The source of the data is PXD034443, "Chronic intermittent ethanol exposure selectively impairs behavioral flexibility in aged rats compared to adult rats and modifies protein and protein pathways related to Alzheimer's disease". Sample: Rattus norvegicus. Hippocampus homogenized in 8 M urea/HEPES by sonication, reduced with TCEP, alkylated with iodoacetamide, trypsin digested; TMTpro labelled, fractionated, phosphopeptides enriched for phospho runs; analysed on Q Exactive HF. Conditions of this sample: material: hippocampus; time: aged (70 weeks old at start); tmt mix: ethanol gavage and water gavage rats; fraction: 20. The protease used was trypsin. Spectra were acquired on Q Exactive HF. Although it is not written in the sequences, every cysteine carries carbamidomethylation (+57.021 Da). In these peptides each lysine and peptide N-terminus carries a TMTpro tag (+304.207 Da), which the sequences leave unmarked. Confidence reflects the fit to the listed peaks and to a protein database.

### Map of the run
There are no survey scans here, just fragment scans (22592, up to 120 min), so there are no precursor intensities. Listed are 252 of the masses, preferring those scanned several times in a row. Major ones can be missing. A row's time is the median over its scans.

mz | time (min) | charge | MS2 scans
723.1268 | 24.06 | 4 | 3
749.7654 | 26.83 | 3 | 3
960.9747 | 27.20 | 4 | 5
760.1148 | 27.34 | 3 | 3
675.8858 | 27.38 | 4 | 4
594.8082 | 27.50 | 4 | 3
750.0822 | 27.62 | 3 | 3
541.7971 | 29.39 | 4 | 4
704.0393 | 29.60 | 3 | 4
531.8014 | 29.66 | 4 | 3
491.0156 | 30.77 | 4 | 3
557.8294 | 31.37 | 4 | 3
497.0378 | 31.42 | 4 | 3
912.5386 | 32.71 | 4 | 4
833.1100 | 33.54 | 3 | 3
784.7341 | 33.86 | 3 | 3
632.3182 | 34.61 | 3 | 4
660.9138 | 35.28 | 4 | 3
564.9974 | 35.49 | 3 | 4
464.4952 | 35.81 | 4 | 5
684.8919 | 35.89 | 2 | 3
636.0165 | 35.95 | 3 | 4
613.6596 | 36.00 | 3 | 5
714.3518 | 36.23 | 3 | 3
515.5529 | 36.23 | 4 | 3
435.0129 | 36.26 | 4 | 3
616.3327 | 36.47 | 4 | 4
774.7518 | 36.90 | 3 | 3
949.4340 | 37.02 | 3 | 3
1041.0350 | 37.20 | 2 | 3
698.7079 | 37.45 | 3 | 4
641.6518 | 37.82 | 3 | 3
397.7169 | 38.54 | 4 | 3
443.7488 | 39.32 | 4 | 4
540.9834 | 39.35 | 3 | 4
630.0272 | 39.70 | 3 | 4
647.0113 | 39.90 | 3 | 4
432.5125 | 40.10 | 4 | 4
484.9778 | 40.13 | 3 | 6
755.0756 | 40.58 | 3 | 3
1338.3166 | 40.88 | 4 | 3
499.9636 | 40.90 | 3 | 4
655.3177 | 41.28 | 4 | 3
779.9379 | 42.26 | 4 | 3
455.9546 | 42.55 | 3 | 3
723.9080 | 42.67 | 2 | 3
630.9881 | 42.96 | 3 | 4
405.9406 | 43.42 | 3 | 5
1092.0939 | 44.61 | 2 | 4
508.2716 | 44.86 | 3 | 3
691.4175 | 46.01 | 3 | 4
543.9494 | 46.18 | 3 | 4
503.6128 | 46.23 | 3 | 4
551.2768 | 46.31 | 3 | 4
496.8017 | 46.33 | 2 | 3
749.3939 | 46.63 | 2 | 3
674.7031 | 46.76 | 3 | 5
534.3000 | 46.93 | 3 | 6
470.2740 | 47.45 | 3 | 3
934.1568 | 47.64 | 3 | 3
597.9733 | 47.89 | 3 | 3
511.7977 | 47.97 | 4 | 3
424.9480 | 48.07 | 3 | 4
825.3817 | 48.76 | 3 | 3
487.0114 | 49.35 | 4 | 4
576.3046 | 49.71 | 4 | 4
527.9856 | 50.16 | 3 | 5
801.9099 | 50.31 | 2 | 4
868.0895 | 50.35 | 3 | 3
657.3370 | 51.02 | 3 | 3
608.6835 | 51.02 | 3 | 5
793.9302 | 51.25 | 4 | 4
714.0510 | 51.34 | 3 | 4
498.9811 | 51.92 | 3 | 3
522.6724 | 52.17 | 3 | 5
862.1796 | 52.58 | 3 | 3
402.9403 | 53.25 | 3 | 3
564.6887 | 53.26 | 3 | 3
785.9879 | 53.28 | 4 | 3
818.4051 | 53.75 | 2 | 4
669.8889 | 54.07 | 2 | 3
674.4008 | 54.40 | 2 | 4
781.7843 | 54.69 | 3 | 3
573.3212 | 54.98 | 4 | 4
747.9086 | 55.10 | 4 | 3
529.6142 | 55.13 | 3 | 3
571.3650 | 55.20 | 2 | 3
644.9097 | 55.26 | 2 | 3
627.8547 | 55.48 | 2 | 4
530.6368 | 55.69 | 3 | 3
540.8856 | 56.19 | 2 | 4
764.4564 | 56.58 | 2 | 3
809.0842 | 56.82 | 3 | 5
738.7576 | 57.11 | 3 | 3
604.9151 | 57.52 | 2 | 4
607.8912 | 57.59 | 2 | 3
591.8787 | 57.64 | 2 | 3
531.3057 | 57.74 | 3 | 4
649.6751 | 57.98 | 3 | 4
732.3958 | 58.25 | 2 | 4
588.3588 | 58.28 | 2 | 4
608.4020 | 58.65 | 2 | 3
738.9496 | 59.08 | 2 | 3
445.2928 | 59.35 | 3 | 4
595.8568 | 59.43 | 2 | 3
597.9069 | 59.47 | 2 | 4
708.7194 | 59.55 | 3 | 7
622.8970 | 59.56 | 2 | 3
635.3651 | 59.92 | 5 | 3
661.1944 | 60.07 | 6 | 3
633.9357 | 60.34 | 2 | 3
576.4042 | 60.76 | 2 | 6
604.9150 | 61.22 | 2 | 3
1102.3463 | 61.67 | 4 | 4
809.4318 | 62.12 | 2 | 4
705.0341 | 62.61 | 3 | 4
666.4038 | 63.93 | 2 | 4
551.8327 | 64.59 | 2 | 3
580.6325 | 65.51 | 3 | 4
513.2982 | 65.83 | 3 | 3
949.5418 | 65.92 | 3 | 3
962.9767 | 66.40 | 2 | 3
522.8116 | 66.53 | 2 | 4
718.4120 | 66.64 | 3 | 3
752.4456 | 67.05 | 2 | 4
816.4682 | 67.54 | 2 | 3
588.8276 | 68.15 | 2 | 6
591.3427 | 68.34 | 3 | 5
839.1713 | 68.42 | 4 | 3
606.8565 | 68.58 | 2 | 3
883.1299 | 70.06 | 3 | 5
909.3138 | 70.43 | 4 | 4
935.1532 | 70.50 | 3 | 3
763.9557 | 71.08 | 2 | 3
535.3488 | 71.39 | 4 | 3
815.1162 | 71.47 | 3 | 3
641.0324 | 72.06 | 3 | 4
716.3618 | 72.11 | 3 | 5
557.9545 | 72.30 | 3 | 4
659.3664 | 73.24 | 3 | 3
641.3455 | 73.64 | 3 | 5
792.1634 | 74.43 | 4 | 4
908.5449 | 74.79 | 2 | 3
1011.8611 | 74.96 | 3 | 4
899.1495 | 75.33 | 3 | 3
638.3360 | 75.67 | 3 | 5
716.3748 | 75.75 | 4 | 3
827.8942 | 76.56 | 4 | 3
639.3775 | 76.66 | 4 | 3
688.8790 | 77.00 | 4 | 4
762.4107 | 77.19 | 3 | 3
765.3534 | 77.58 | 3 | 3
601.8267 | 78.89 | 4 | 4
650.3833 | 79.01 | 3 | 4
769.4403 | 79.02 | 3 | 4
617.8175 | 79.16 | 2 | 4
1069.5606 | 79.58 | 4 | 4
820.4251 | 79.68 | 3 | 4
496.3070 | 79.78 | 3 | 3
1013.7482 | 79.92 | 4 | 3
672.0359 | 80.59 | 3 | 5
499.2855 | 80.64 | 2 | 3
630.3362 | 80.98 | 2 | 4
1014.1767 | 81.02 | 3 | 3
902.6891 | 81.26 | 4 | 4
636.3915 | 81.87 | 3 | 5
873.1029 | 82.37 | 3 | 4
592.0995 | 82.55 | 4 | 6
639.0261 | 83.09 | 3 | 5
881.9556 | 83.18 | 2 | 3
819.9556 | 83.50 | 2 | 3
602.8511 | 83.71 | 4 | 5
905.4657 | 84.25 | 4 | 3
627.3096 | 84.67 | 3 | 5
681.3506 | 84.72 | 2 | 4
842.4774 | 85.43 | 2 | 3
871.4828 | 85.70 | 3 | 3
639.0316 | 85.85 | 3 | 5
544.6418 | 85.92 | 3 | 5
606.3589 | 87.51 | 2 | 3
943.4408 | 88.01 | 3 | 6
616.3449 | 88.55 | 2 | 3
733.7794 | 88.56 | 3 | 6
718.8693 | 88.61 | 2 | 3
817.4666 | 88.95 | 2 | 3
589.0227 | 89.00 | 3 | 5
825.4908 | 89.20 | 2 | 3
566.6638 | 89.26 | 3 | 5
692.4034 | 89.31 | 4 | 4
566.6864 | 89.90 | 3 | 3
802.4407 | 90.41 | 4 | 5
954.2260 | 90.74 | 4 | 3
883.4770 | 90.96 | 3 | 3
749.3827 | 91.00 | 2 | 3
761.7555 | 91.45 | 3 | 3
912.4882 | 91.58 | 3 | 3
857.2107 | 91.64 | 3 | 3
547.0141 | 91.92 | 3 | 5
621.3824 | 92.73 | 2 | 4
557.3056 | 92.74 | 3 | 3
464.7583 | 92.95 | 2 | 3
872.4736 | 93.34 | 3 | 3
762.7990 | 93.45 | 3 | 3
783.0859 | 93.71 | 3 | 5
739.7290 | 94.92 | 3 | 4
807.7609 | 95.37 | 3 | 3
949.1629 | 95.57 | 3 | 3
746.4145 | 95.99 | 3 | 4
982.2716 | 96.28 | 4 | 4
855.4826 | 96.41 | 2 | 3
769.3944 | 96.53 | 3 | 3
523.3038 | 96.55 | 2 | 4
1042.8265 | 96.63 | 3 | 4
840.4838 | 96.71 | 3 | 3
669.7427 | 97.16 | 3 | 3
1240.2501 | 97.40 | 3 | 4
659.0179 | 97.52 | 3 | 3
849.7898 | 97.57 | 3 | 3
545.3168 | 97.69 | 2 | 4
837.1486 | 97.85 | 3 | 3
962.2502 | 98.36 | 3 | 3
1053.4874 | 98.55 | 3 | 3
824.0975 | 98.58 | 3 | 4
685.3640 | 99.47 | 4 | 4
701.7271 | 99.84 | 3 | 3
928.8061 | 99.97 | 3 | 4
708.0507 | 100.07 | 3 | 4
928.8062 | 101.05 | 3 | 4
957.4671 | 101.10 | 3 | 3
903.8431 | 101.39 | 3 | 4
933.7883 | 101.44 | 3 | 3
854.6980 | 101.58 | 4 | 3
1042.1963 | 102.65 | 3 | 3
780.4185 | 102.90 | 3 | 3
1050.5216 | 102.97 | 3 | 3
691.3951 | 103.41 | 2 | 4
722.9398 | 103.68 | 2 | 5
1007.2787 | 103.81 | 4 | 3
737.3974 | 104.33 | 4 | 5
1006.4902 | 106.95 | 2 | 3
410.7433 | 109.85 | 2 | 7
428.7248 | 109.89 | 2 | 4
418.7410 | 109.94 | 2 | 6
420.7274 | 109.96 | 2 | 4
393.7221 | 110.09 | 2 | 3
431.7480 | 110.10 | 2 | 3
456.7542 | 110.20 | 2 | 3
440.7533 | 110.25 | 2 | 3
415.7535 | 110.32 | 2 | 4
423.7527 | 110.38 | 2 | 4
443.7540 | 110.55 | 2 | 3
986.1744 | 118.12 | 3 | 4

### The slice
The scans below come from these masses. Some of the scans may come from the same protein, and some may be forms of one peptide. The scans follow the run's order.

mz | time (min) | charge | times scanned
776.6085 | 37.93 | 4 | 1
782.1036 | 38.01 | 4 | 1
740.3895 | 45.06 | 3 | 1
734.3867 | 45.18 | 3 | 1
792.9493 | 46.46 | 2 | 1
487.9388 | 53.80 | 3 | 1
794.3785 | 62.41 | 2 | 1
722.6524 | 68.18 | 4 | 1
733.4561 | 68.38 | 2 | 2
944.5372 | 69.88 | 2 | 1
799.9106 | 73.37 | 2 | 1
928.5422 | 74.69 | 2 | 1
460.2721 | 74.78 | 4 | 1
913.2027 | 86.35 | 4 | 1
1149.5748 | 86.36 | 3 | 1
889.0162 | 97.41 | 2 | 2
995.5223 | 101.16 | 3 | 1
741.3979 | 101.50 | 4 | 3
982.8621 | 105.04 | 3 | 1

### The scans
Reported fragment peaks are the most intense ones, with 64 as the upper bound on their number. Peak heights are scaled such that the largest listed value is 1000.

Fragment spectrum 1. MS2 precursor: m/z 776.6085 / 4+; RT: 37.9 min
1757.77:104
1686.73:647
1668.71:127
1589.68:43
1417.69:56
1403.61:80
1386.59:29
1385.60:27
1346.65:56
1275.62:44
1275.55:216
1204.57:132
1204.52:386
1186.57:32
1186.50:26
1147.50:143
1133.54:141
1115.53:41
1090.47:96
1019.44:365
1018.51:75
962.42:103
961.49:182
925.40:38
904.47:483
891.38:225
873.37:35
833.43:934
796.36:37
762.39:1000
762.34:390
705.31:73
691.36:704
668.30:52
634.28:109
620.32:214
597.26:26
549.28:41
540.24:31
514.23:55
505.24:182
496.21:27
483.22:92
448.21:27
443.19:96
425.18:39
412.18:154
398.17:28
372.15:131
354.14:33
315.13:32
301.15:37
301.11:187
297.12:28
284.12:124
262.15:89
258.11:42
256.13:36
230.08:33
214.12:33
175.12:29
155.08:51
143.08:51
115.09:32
Candidate sequences:
#1 DEAAAAAGGDAAAAPGEQAGGAGAEGAEGGESR - 99%
Protein: Myristoylated alanine-rich C-kinase substrate (Marcks, P30009)
Annotation:
175.12 → y1
262.15 → y2
448.21 → y4
505.24 → y5
634.28 → y6
705.31 → y7
762.34 → y8
891.38 → y9
962.42 → y10
1019.44 → y11
1090.47 → y12
1147.50 → y13
1204.52 → y14
1275.55 → y15
1403.61 → y16
1589.68 → y18
1686.73 → y19
1757.77 → y20
549.28 → b2
620.32 → b3
691.36 → b4
762.39 → b5
833.43 → b6
904.47 → b7
961.49 → b8
1018.51 → b9
1133.54 → b10
1204.57 → b11
1275.62 → b12
1346.65 → b13
1417.69 → b14
873.37 → y9-H2O
1186.50 → y14-H2O
1385.60 → y16-H2O
1386.59 → y16-NH3
1668.71 → y19-H2O
1115.53 → b10-H2O
1186.57 → b11-H2O
115.09 → internal-AA-CO
143.08 → internal-AA
155.08 → internal-PG
214.12 → internal-AAA
230.08 → internal-GGD
258.11 → internal-EQ
284.12 → internal-PGE
297.12 → internal-GEQ-H2O
301.11 → internal-AGGD
315.13 → internal-GEQ
412.18 → internal-PGEQ
483.22 → internal-PGEQA
540.24 → internal-PGEQAG

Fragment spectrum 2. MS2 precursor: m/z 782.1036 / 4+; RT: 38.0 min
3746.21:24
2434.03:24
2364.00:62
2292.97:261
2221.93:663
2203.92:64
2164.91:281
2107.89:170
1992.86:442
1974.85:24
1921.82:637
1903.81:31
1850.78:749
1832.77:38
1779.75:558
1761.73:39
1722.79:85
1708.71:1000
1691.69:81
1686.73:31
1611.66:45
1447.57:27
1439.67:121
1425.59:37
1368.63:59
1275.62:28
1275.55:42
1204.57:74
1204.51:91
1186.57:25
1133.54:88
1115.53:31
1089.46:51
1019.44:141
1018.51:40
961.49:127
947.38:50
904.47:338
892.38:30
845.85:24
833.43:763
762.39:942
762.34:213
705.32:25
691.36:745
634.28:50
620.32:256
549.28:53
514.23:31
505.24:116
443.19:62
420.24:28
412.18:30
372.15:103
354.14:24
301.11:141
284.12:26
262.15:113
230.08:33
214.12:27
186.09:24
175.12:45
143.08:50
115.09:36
Compared with scan 1, this peptide measures about 21.98 Da heavier. Recurring here: scan 1's y2, y5, y6, y7, y8, y11, y14 and y15. Shifted by that mass: scan 1's y18 to 1611.66, y19 to 1708.71, y20 to 1779.75.
Candidate sequences:
#1 DEAAAAAGGDAAAAPGEQAGGAGAEGAEGGESR plus a sodium ion in place of a proton (+21.982 Da), site not determined - 90%
Protein: Myristoylated alanine-rich C-kinase substrate (Marcks, P30009)
Annotation:
175.12 → y1
262.15 → y2
505.24 → y5
634.28 → y6
705.32 → y7
762.34 → y8
1019.44 → y11
1204.51 → y14
1275.55 → y15
1611.66 → y18
1708.71 → y19
1779.75 → y20
1850.78 → y21
1921.82 → y22
1992.86 → y23
2107.89 → y24
2164.91 → y25
2221.93 → y26
2292.97 → y27
2364.00 → y28
420.24 → b1
549.28 → b2
620.32 → b3
691.36 → b4
762.39 → b5
833.43 → b6
904.47 → b7
961.49 → b8
1018.51 → b9
1133.54 → b10
1204.57 → b11
1275.62 → b12
1722.79 → b17
1691.69 → y19-NH3
845.85 → y19-H2O^2
1761.73 → y20-H2O
1832.77 → y21-H2O
1903.81 → y22-H2O
1974.85 → y23-H2O
2203.92 → y26-H2O
1115.53 → b10-H2O
1186.57 → b11-H2O
115.09 → internal-AA-CO
143.08 → internal-AA
186.09 → internal-AGG
214.12 → internal-AAA
230.08 → internal-GGD
301.11 → internal-AGGD

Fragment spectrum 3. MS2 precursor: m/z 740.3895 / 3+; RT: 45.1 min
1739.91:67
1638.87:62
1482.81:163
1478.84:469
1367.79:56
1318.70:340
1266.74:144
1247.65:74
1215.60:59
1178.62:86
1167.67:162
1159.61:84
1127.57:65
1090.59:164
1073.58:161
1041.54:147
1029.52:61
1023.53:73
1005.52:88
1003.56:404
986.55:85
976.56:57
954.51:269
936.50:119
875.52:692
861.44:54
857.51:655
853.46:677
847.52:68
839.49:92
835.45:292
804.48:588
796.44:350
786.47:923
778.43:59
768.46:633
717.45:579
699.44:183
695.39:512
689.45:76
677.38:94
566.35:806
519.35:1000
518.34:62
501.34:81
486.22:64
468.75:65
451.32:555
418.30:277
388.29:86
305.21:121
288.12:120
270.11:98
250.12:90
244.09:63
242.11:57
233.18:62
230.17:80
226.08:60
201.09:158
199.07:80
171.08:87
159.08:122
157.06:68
Candidate sequences:
#1 LTPTSAESSSTGTEDK - 99%
Protein: Sequestosome-1 (Sqstm1, O08623)
Annotation:
451.32 → y1
566.35 → y2
695.39 → y3
796.44 → y4
853.46 → y5
954.51 → y6
1041.54 → y7
1215.60 → y9
418.30 → b1
519.35 → b2
717.45 → b4
804.48 → b5
875.52 → b6
1178.62 → b9
677.38 → y3-H2O
778.43 → y4-H2O
835.45 → y5-H2O
936.50 → y6-H2O
468.75 → y6-H2O^2
1023.53 → y7-H2O
501.34 → b2-H2O
699.44 → b4-H2O
786.47 → b5-H2O
857.51 → b6-H2O
986.55 → b7-H2O
1073.58 → b8-H2O
1247.65 → b10-H2O
689.45 → a4
847.52 → a6
159.08 → internal-SA
201.09 → internal-AE
270.11 → internal-SAE-H2O
288.12 → internal-SAE
486.22 → internal-PTSAE
305.21 → cleaved tag

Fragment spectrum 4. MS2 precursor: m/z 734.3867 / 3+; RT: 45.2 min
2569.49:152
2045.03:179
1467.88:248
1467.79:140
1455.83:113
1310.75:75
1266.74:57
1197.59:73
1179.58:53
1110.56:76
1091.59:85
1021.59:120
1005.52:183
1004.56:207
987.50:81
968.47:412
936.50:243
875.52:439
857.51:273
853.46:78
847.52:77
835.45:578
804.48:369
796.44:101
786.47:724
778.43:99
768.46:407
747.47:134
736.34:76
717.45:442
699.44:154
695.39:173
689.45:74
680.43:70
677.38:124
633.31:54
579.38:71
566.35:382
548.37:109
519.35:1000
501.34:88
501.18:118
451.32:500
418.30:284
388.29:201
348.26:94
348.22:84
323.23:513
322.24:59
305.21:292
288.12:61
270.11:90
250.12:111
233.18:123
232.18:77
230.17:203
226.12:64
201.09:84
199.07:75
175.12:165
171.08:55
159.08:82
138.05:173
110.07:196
Candidate sequences: no reliable match

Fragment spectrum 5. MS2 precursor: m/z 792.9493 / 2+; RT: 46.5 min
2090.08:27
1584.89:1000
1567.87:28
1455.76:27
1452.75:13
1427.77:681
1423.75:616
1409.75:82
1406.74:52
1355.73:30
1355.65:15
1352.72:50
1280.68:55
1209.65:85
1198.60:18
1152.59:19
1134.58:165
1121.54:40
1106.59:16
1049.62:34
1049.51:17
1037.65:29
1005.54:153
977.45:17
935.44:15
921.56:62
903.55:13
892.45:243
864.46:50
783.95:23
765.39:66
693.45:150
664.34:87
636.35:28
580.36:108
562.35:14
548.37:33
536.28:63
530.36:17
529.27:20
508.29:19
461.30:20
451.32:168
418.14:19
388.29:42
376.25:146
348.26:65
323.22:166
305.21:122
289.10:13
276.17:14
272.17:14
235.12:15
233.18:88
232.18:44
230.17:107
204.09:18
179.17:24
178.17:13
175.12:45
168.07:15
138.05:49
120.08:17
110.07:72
Candidate sequences:
#1 ACQEVLEK - 99%
Protein: Phosphatidylinositol 4-kinase beta (Pi4kb, O08561)
Annotation:
451.32 → y1
580.36 → y2
693.45 → y3
921.56 → y5
1049.62 → y6
1209.65 → y7
376.25 → b1
536.28 → b2
664.34 → b3
892.45 → b5
1005.54 → b6
1134.58 → b7
562.35 → y2-H2O
903.55 → y5-H2O
348.26 → a1
508.29 → a2
636.35 → a3
864.46 → a5
1106.59 → a7
783.95 → p-H2O^2
1584.89 → p
418.14 → internal-CQE
305.21 → cleaved tag

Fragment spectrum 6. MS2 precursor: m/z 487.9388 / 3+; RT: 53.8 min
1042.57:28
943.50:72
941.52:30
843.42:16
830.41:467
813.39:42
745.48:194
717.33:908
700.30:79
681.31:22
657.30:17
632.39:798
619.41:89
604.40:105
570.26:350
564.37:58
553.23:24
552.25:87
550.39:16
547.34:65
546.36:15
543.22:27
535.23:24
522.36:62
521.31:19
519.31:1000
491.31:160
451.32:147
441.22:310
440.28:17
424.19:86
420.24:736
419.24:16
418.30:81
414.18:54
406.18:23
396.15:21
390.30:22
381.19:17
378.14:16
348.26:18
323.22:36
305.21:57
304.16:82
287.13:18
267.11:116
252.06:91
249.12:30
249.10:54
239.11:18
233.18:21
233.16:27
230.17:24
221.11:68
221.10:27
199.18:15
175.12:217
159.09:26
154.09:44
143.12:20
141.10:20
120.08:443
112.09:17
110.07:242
Candidate sequences:
#1 DVLLFEHER - 99%
Protein: Transmembrane protein 223 (Tmem223, D4AC93)
Annotation:
175.12 → y1
304.16 → y2
441.22 → y3
221.11 → y3^2
570.26 → y4
717.33 → y5
830.41 → y6
943.50 → y7
1042.57 → y8
420.24 → b1
519.31 → b2
632.39 → b3
745.48 → b4
287.13 → y2-NH3
424.19 → y3-NH3
552.25 → y4-H2O
553.23 → y4-NH3
700.30 → y5-NH3
813.39 → y6-NH3
491.31 → a2
604.40 → a3
239.11 → internal-EH-CO
249.10 → internal-EH-H2O
267.11 → internal-EH
378.14 → internal-EHE-H2O
396.15 → internal-EHE
414.18 → internal-FEH
543.22 → internal-FEHE
110.07 → Imm-H
112.09 → Imm-R-NH3
120.08 → Imm-F
305.21 → cleaved tag

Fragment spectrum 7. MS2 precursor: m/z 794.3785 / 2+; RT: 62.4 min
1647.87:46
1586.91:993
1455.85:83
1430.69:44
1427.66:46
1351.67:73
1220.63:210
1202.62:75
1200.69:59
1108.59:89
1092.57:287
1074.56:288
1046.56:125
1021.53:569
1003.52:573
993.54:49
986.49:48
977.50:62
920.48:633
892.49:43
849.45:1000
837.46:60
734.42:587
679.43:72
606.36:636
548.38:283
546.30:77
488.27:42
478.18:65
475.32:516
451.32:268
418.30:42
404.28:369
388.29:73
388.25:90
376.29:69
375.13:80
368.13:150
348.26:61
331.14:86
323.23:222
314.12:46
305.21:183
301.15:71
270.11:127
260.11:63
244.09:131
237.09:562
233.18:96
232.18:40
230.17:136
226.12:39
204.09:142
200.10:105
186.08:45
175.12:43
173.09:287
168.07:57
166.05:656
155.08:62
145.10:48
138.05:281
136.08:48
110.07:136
Candidate sequences:
#1 VAMQDATAQMAM(ox) - 99%
Protein: Aconitate hydratase, mitochondrial (Aco2, Q9ER34)
Annotation:
166.05 → y1
237.09 → y2
368.13 → y3
404.28 → b1
475.32 → b2
606.36 → b3
734.42 → b4
849.45 → b5
920.48 → b6
1021.53 → b7
1092.57 → b8
1220.63 → b9
1351.67 → b10
173.09 → y2-CH4SO
478.18 → y4-H2O
1003.52 → b7-H2O
1074.56 → b8-H2O
1202.62 → b9-H2O
376.29 → a1
892.49 → a6
993.54 → a7
200.10 → internal-AQ
244.09 → internal-QD
260.11 → internal-MQ
301.15 → internal-TAQ
331.14 → internal-AMQ
375.13 → internal-MQD
305.21 → cleaved tag

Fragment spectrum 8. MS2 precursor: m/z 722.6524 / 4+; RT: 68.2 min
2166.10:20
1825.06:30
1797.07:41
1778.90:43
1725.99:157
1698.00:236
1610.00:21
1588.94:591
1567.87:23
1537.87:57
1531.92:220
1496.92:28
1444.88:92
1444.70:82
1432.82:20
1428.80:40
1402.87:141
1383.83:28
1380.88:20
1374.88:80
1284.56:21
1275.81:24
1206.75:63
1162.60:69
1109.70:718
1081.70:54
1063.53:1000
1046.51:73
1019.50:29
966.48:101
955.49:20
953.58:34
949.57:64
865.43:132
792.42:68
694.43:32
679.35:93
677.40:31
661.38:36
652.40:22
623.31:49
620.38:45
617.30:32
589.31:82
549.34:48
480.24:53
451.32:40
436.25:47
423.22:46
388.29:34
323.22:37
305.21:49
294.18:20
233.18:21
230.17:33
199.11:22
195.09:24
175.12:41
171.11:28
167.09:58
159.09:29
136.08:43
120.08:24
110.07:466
Candidate sequences:
#1 MLAGKPPVEGHVPTWGFNSVR - 99%
Protein: ADP-ribosylation factor like GTPase 10 (Arl10, A0A8I6AS90)
Annotation:
175.12 → y1
679.35 → y6
865.43 → y7
966.48 → y8
1063.53 → y9
1162.60 → y10
1778.90 → y16
436.25 → b1
549.34 → b2
620.38 → b3
677.40 → b4
1109.70 → b5
1206.75 → b6
652.40 → b7^2
1402.87 → b8
1531.92 → b9
1588.94 → b10
1725.99 → b11
1825.06 → b12
1046.51 → y9-NH3
1081.70 → a5
1374.88 → a8
1698.00 → a11
1797.07 → a12
167.09 → internal-GH-CO
171.11 → internal-PT-CO
195.09 → internal-GH
199.11 → internal-PT
294.18 → internal-PPV
423.22 → internal-PPVE
480.24 → internal-PPVEG
617.30 → internal-PPVEGH
110.07 → Imm-H
120.08 → Imm-F
159.09 → Imm-W
305.21 → cleaved tag

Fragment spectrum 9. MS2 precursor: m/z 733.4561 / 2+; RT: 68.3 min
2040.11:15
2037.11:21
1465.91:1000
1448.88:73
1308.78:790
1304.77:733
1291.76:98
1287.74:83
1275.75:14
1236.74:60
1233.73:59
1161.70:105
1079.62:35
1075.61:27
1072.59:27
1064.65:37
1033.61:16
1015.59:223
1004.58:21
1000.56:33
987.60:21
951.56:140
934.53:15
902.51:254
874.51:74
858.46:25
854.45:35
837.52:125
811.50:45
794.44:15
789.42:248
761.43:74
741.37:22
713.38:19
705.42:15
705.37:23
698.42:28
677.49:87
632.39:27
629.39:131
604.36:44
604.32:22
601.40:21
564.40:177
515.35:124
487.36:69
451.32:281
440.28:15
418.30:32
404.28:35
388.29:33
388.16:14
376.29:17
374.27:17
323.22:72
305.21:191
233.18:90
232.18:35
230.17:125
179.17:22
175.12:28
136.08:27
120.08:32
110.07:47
Candidate sequences:
#1 PLNCIIK - 98%
Protein: Aconitate hydratase, mitochondrial (Aco2, Q9ER34)
Annotation:
451.32 → y1
564.40 → y2
677.49 → y3
837.52 → y4
951.56 → y5
1064.65 → y6
515.35 → b2
629.39 → b3
789.42 → b4
902.51 → b5
1015.59 → b6
934.53 → y5-NH3
374.27 → a1
487.36 → a2
601.40 → a3
761.43 → a4
874.51 → a5
987.60 → a6
1465.91 → p
388.16 → internal-LNC
305.21 → cleaved tag

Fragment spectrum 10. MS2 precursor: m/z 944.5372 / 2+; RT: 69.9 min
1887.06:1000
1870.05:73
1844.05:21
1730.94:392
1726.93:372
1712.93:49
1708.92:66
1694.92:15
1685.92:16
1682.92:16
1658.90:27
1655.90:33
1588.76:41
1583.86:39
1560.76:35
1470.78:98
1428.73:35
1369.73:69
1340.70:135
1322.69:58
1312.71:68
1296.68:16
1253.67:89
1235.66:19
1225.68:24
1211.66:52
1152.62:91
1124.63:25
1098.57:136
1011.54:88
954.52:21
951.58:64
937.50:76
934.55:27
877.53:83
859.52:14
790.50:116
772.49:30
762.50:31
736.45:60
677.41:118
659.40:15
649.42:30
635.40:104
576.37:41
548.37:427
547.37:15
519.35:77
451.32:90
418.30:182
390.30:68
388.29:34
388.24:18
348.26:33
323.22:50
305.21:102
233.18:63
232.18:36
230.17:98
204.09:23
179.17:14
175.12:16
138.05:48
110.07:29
Candidate sequences:
#1 LTGTLSGW(diox)TSPK - 90%
Protein: Aconitate hydratase, mitochondrial (Aco2, Q9ER34)
Annotation:
451.32 → y1
548.37 → y2
635.40 → y3
736.45 → y4
954.52 → y5
1011.54 → y6
1098.57 → y7
1211.66 → y8
1312.71 → y9
1369.73 → y10
1470.78 → y11
418.30 → b1
519.35 → b2
576.37 → b3
677.41 → b4
790.50 → b5
877.53 → b6
934.55 → b7
1152.62 → b8
1253.67 → b9
1340.70 → b10
937.50 → y5-NH3
659.40 → b4-H2O
772.49 → b5-H2O
859.52 → b6-H2O
1235.66 → b9-H2O
1322.69 → b10-H2O
390.30 → a1
649.42 → a4
762.50 → a5
1124.63 → a8
1225.68 → a9
305.21 → cleaved tag

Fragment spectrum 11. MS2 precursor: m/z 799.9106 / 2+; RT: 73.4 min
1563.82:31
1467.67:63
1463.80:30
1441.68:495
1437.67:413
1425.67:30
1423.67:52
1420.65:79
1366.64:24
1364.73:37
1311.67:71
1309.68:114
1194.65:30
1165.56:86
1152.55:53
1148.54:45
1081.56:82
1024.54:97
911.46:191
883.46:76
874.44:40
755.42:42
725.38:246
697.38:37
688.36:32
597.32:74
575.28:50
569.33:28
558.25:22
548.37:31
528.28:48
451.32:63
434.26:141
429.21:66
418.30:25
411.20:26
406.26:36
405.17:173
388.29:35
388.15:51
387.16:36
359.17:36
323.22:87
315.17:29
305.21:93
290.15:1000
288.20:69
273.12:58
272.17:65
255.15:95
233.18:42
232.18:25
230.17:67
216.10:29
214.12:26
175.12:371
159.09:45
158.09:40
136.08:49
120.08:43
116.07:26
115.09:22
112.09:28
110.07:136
Candidate sequences:
#1 EYQWIGLN(deam)DR - 99%
Protein: Brevican core protein (Bcan, P55068)
Annotation:
175.12 → y1
290.15 → y2
405.17 → y3
575.28 → y5
688.36 → y6
874.44 → y7
1165.56 → y9
434.26 → b1
597.32 → b2
725.38 → b3
911.46 → b4
1024.54 → b5
1081.56 → b6
1194.65 → b7
1309.68 → b8
158.09 → y1-NH3
273.12 → y2-NH3
387.16 → y3-H2O
388.15 → y3-NH3
558.25 → y5-NH3
429.21 → y7-NH3^2
1148.54 → y9-NH3
406.26 → a1
569.33 → a2
697.38 → a3
883.46 → a4
112.09 → Imm-R-NH3
136.08 → Imm-Y
159.09 → Imm-W
305.21 → cleaved tag

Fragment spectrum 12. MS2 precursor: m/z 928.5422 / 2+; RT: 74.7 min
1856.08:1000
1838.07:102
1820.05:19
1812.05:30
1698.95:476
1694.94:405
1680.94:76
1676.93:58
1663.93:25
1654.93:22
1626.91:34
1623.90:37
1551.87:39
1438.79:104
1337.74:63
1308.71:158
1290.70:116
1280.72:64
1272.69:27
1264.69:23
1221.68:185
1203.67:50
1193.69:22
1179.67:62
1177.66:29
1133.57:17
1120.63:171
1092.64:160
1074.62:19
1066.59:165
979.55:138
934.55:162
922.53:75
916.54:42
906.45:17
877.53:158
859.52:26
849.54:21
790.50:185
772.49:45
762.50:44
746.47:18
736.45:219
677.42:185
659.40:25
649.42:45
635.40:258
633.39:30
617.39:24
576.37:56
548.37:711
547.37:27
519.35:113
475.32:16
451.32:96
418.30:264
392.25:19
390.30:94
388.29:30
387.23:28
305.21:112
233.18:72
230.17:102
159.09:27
Against scan 10, the neutral mass is about 31.99 Da lighter. Recurring here: that scan's b4, b5, b6, b7, y1, y2, y3 and y4. Shifted by that mass: that scan's b8 to 1120.63, b9 to 1221.68, b10 to 1308.71, y5 to 922.53, y6 to 979.55.
Candidate sequences:
#1 LTGTLSGWTSPK - 99%
Protein: Aconitate hydratase, mitochondrial (Aco2, Q9ER34)
Annotation:
451.32 → y1
548.37 → y2
635.40 → y3
736.45 → y4
922.53 → y5
979.55 → y6
1066.59 → y7
1179.67 → y8
1280.72 → y9
1337.74 → y10
1438.79 → y11
418.30 → b1
519.35 → b2
576.37 → b3
677.42 → b4
790.50 → b5
877.53 → b6
934.55 → b7
1120.63 → b8
1221.68 → b9
1308.71 → b10
617.39 → y3-H2O
659.40 → b4-H2O
772.49 → b5-H2O
859.52 → b6-H2O
916.54 → b7-H2O
1203.67 → b9-H2O
1290.70 → b10-H2O
390.30 → a1
649.42 → a4
762.50 → a5
849.54 → a6
1092.64 → a8
1193.69 → a9
1856.08 → p
159.09 → Imm-W
305.21 → cleaved tag

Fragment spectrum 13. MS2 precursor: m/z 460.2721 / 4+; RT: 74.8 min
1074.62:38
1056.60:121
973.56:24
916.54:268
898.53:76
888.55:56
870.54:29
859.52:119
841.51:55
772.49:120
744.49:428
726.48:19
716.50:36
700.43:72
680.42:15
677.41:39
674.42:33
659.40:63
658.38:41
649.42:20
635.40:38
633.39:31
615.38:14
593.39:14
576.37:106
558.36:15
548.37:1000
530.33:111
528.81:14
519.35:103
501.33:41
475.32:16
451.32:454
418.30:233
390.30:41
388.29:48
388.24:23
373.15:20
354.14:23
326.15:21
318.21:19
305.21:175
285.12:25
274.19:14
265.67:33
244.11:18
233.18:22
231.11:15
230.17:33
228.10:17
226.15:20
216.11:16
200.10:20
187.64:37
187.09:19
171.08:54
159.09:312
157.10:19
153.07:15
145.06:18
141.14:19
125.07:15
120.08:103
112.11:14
Against scan 12, this peptide measures about 18.01 Da lighter. Recurring here: scan 12's b1, b2, b3, b4, y1, y2 and y3. Shifted by that mass: scan 12's b6 to 859.52, b7 to 916.54.
Candidate sequences:
#1 LTGTLS(-h2o)GWTSPK - 65%
#2 LTGT(-h2o)LSGWTSPK - 15%
The doubt is over which residue is modified.
Protein: Aconitate hydratase, mitochondrial (Aco2, Q9ER34), if the peptide is right
Annotation under the best match:
451.32 → y1
548.37 → y2
635.40 → y3
318.21 → y3^2
418.30 → b1
519.35 → b2
576.37 → b3
677.41 → b4
859.52 → b6
916.54 → b7
501.33 → b2-H2O
558.36 → b3-H2O
659.40 → b4-H2O
772.49 → b5-H2O
841.51 → b6-H2O
898.53 → b7-H2O
390.30 → a1
649.42 → a4
888.55 → a7
216.11 → internal-GW-CO
244.11 → internal-GW
159.09 → Imm-W
305.21 → cleaved tag

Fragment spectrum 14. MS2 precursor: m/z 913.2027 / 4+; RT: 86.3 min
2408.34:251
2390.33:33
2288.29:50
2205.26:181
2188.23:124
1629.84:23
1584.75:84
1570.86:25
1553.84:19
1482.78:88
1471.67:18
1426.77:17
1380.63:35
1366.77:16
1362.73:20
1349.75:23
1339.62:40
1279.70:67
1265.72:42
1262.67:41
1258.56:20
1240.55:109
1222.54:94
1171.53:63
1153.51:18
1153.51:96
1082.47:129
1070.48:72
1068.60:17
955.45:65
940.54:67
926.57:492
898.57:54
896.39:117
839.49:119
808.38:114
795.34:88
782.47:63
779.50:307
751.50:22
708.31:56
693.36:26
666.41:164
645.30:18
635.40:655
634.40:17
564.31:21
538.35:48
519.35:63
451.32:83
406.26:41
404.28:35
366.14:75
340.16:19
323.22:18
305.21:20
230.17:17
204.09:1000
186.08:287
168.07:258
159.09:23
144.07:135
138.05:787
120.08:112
Candidate sequences:
#1 TLFLFPNQTGFPSK, glycosylated (about 1445 Da of glycan, composition uncertain) - 90%
Protein: Brevican core protein (Bcan, P55068)
Annotation:
451.32 → y1
538.35 → y2
635.40 → y3
782.47 → y4
839.49 → y5
940.54 → y6
1068.60 → y7
1279.70 → y9
1426.77 → y10
406.26 → b1
519.35 → b2
666.41 → b3
779.50 → b4
926.57 → b5
1265.72 → b8
1366.77 → b9
1570.86 → b11
1262.67 → y9-NH3
1349.75 → b9-NH3
1553.84 → b11-NH3
751.50 → a4
898.57 → a5
138.05 → ox HexNAc fragment
144.07 → ox HexNAc fragment
168.07 → ox HexNAc-2H2O
186.08 → ox HexNAc-H2O
204.09 → ox HexNAc
366.14 → ox HexHexNAc
2205.26 → Y0
2408.34 → Y1
340.16 → internal-PNQ
645.30 → internal-PNQTGF
120.08 → Imm-F
305.21 → cleaved tag

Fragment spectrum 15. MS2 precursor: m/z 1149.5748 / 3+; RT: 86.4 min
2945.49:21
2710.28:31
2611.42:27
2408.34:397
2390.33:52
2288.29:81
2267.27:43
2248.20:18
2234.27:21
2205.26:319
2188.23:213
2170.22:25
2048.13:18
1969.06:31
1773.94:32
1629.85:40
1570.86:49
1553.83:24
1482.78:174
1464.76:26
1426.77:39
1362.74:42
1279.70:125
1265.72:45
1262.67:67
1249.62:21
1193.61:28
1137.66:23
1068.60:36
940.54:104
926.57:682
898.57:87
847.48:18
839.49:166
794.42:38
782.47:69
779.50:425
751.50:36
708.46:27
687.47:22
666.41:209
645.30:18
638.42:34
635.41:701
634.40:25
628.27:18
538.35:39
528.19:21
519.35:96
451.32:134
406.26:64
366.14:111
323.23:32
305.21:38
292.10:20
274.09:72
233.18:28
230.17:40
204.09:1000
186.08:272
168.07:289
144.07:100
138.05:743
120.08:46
Candidate sequences:
#1 TLFLFPNQTGFPSK, glycosylated (about 1241 Da of glycan, composition uncertain) - 90%
Protein: Brevican core protein (Bcan, P55068)
Annotation:
451.32 → y1
538.35 → y2
635.41 → y3
782.47 → y4
839.49 → y5
940.54 → y6
1068.60 → y7
1279.70 → y9
1426.77 → y10
406.26 → b1
519.35 → b2
666.41 → b3
779.50 → b4
926.57 → b5
1137.66 → b7
1265.72 → b8
1570.86 → b11
1262.67 → y9-NH3
1553.83 → b11-NH3
638.42 → a3
751.50 → a4
898.57 → a5
138.05 → ox HexNAc fragment
144.07 → ox HexNAc fragment
168.07 → ox HexNAc-2H2O
186.08 → ox HexNAc-H2O
204.09 → ox HexNAc
366.14 → ox HexHexNAc
528.19 → ox Hex2HexNAc
2205.26 → Y0
2408.34 → Y1
2611.42 → Y2
645.30 → internal-PNQTGF
120.08 → Imm-F
305.21 → cleaved tag

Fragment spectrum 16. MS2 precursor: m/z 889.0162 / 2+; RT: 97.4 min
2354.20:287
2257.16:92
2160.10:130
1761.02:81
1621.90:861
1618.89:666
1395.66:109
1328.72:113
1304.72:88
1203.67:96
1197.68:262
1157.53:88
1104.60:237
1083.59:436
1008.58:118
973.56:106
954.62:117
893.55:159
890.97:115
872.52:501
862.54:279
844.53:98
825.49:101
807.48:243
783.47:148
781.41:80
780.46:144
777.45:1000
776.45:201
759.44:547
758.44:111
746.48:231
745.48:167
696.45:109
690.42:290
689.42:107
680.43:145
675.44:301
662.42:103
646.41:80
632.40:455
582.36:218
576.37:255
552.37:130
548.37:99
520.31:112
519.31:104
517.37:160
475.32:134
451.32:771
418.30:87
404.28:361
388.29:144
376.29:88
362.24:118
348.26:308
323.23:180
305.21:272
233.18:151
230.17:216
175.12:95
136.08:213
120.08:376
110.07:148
Candidate sequences:
#1 GLTVMFEIMK - 99%
Protein: Brefeldin A-inhibited guanine nucleotide-exchange protein 2 (Arfgef2, Q7TSU1) (or a close relative)
Annotation:
451.32 → y1
582.36 → y2
362.24 → b1
475.32 → b2
576.37 → b3
675.44 → b4
548.37 → a3
120.08 → Imm-F
305.21 → cleaved tag

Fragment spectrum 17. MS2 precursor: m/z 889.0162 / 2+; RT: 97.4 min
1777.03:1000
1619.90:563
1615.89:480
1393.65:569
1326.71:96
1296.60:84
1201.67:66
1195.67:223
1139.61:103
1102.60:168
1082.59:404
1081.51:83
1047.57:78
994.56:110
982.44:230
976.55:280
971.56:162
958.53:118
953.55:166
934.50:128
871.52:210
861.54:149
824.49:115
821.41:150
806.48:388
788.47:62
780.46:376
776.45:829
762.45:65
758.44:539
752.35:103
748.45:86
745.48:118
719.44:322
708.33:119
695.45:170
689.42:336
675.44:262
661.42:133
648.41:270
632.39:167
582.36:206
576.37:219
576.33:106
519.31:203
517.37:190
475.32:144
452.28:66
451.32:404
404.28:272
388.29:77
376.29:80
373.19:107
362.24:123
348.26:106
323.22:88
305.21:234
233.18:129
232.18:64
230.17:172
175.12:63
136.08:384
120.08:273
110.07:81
The same precursor as scan 16 and at about the same time. Recurring here: scan 16's b1, b2, b3, b4, y1 and y2.
Candidate sequences:
#1 GLTVMFEIMK - 99%
Protein: Brefeldin A-inhibited guanine nucleotide-exchange protein 2 (Arfgef2, Q7TSU1) (or a close relative)
Annotation:
451.32 → y1
582.36 → y2
695.45 → y3
824.49 → y4
971.56 → y5
1102.60 → y6
1201.67 → y7
362.24 → b1
475.32 → b2
576.37 → b3
675.44 → b4
806.48 → b5
953.55 → b6
1082.59 → b7
1195.67 → b8
1326.71 → b9
788.47 → b5-H2O
1777.03 → p
120.08 → Imm-F
305.21 → cleaved tag
Likely co-fragmented peptide: VLMASTSYLPSQVTEMFNQGR/3 at m/z 888.45, with y1 175.12, b2 517.37, b3 648.41, b4 719.44, y6 752.35, y8 982.44, b7 994.56, y9 1081.51, y11 1296.60, y12 1393.65

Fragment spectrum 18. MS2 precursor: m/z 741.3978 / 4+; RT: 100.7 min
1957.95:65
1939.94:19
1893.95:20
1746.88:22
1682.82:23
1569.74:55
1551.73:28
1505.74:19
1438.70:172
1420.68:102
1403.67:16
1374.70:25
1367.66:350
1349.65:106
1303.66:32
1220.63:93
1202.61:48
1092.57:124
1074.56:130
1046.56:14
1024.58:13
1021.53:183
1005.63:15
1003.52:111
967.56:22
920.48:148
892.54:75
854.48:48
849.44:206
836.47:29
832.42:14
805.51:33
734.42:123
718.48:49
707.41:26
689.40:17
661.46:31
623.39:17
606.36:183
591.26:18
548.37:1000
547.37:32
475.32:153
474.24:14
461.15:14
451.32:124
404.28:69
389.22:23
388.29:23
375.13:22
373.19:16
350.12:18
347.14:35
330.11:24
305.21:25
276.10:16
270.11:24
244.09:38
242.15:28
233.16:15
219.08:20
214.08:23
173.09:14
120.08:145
Compared with scan 7, this peptide measures about 1374.82 Da heavier. The peaks in common include that scan's b2, b3, b4, b5, b6, b7, b8 and b9.
Candidate sequences:
#1 VAMQDATAQM(ox)AMLQFISSGLPK - 95%
#2 VAMQDATAQMAM(ox)LQFISSGLPK - 5%
The doubt is over which residue is modified.
Protein: Aconitate hydratase, mitochondrial (Aco2, Q9ER34)
Annotation under the best match:
451.32 → y1
548.37 → y2
661.46 → y3
718.48 → y4
805.51 → y5
892.54 → y6
1005.63 → y7
404.28 → b1
475.32 → b2
606.36 → b3
734.42 → b4
849.44 → b5
920.48 → b6
1021.53 → b7
1092.57 → b8
1220.63 → b9
1367.66 → b10
1438.70 → b11
1569.74 → b12
1682.82 → b13
1957.95 → b15
832.42 → b5-NH3
1003.52 → b7-H2O
1074.56 → b8-H2O
1202.61 → b9-H2O
1303.66 → b10-CH4SO
1349.65 → b10-H2O
1374.70 → b11-CH4SO
1420.68 → b11-H2O
1505.74 → b12-CH4SO
1551.73 → b12-H2O
1746.88 → b14-CH4SO
1893.95 → b15-CH4SO
1939.94 → b15-H2O
173.09 → internal-AT
219.08 → internal-M(ox)A
242.15 → internal-LQ
244.09 → internal-QD
276.10 → internal-QM(ox)
347.14 → internal-AQM(ox)
350.12 → internal-M(ox)AM
373.19 → internal-MLQ
375.13 → internal-MQD
389.22 → internal-LQF
120.08 → Imm-F
305.21 → cleaved tag

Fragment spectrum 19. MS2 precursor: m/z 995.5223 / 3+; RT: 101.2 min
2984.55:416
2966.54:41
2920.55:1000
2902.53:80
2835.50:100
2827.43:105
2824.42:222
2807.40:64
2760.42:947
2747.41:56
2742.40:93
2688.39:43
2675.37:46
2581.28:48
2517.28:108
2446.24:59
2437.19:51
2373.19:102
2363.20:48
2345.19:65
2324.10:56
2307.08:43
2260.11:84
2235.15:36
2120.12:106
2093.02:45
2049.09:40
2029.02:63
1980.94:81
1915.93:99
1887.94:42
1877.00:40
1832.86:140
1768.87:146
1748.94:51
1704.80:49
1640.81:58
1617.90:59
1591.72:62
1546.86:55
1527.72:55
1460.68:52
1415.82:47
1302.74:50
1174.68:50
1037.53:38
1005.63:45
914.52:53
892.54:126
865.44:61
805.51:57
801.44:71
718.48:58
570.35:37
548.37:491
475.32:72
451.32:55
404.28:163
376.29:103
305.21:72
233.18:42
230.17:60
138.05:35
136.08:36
Candidate sequences: no reliable match

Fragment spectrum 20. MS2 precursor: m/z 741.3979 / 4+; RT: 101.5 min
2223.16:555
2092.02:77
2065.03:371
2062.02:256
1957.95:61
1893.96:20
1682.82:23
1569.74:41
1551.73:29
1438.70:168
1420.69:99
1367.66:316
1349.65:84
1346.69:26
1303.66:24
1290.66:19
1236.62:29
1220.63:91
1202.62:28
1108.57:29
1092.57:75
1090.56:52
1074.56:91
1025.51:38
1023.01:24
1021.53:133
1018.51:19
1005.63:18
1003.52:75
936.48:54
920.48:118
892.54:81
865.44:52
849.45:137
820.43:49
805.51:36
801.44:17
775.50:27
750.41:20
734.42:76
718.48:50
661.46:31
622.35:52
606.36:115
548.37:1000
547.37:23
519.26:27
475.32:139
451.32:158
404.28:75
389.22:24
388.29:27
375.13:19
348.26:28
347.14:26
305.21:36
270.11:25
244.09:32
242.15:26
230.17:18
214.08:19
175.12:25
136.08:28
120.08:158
The same precursor as scan 18. Shared peaks include scan 18's b15, y1, y2, y3, y4, y5, y6 and y7.
Candidate sequences:
#1 VAMQDATAQM(ox)AMLQFISSGLPK - 98%
Protein: Aconitate hydratase, mitochondrial (Aco2, Q9ER34)
Annotation:
451.32 → y1
548.37 → y2
661.46 → y3
718.48 → y4
805.51 → y5
892.54 → y6
1005.63 → y7
404.28 → b1
475.32 → b2
606.36 → b3
734.42 → b4
849.45 → b5
920.48 → b6
1021.53 → b7
1092.57 → b8
1220.63 → b9
1367.66 → b10
1438.70 → b11
1569.74 → b12
1682.82 → b13
1957.95 → b15
1003.52 → b7-H2O
1074.56 → b8-H2O
1202.62 → b9-H2O
1303.66 → b10-CH4SO
1349.65 → b10-H2O
1420.69 → b11-H2O
1551.73 → b12-H2O
1893.96 → b15-CH4SO
242.15 → internal-LQ
244.09 → internal-QD
347.14 → internal-AQM(ox)
375.13 → internal-MQD
389.22 → internal-LQF
120.08 → Imm-F
305.21 → cleaved tag

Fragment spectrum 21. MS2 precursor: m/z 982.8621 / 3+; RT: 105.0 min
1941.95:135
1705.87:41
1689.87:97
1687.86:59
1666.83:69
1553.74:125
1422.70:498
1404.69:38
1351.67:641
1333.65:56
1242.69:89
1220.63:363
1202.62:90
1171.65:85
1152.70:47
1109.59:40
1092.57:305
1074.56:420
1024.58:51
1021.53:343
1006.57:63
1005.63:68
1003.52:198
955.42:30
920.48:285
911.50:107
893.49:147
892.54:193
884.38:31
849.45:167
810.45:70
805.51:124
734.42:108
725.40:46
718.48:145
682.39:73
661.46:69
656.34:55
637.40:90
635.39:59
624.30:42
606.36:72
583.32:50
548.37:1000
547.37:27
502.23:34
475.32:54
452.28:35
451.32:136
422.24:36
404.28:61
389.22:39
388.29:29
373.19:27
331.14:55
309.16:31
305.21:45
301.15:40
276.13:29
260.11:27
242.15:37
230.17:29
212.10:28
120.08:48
Compared with scan 18, the neutral mass is about 16.00 Da lighter. Recurring here: scan 18's b9, y1, y2, y3, y4, y5, y6 and y7. Shifted by that mass: that scan's b10 to 1351.67, b11 to 1422.70, b12 to 1553.74, b13 to 1666.83, b15 to 1941.95.
Candidate sequences:
#1 VAMQDATAQMAMLQFISSGLPK - 99%
Protein: Aconitate hydratase, mitochondrial (Aco2, Q9ER34)
Annotation:
451.32 → y1
548.37 → y2
661.46 → y3
718.48 → y4
805.51 → y5
892.54 → y6
1005.63 → y7
1152.70 → y8
404.28 → b1
475.32 → b2
606.36 → b3
734.42 → b4
849.45 → b5
920.48 → b6
1021.53 → b7
1092.57 → b8
1220.63 → b9
1351.67 → b10
1422.70 → b11
1553.74 → b12
1666.83 → b13
1941.95 → b15
1003.52 → b7-H2O
1074.56 → b8-H2O
1202.62 → b9-H2O
1333.65 → b10-H2O
1404.69 → b11-H2O
242.15 → internal-LQ
260.11 → internal-MQ
276.13 → internal-QF
301.15 → internal-TAQ
331.14 → internal-AMQ
373.19 → internal-MLQ
389.22 → internal-LQF
120.08 → Imm-F
305.21 → cleaved tag

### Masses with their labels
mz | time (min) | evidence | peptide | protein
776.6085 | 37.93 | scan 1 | DEAAAAAGGDAAAAPGEQAGGAGAEGAEGGESR | Marcks
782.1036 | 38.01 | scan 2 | DEAAAAAGGDAAAAPGEQAGGAGAEGAEGGESR plus a sodium ion in place of a proton (+21.982 Da), site not determined | Marcks
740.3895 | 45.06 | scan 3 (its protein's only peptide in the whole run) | LTPTSAESSSTGTEDK | Sqstm1 (rests on one peptide)
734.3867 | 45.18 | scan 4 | unknown | -
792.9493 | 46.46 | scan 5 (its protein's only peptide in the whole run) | ACQEVLEK | Pi4kb (rests on one peptide)
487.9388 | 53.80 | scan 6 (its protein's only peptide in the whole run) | DVLLFEHER | Tmem223 (rests on one peptide)
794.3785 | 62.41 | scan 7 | VAMQDATAQMAM(ox) | Aco2
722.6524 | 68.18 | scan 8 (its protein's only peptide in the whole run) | MLAGKPPVEGHVPTWGFNSVR | Arl10 (rests on one peptide)
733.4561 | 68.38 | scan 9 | PLNCIIK | Aco2
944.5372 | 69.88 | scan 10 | LTGTLSGW(diox)TSPK | Aco2
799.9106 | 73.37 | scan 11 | EYQWIGLN(deam)DR | Bcan
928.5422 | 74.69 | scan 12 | LTGTLSGWTSPK | Aco2
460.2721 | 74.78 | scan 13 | LTGTLS(-h2o)GWTSPK (uncertain) | Aco2, if the peptide is right
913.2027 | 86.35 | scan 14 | TLFLFPNQTGFPSK carrying about 1445 Da of N-glycan of unsettled composition | Bcan
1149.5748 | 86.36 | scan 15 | TLFLFPNQTGFPSK with an N-glycan of about 1241 Da, composition not settled | Bcan
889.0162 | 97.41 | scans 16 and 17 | GLTVMFEIMK | Arfgef2 (or a close relative)
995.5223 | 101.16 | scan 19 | unknown | -
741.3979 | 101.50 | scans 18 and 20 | VAMQDATAQM(ox)AMLQFISSGLPK | Aco2
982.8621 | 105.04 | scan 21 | VAMQDATAQMAMLQFISSGLPK | Aco2

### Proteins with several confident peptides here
- Scans 7, 9, 10, 12, 18, 20 and 21: 4 peptides of Aconitate hydratase, mitochondrial (Aco2, Q9ER34). These scans cover residues 96-117, 234-245 and 737-743 of its 780 residues. Scan 13 may belong here too.
- Scans 11, 14 and 15: 2 peptides of Brevican core protein (Bcan, P55068). These scans cover residues 330-343 and 717-726 of its 883 residues.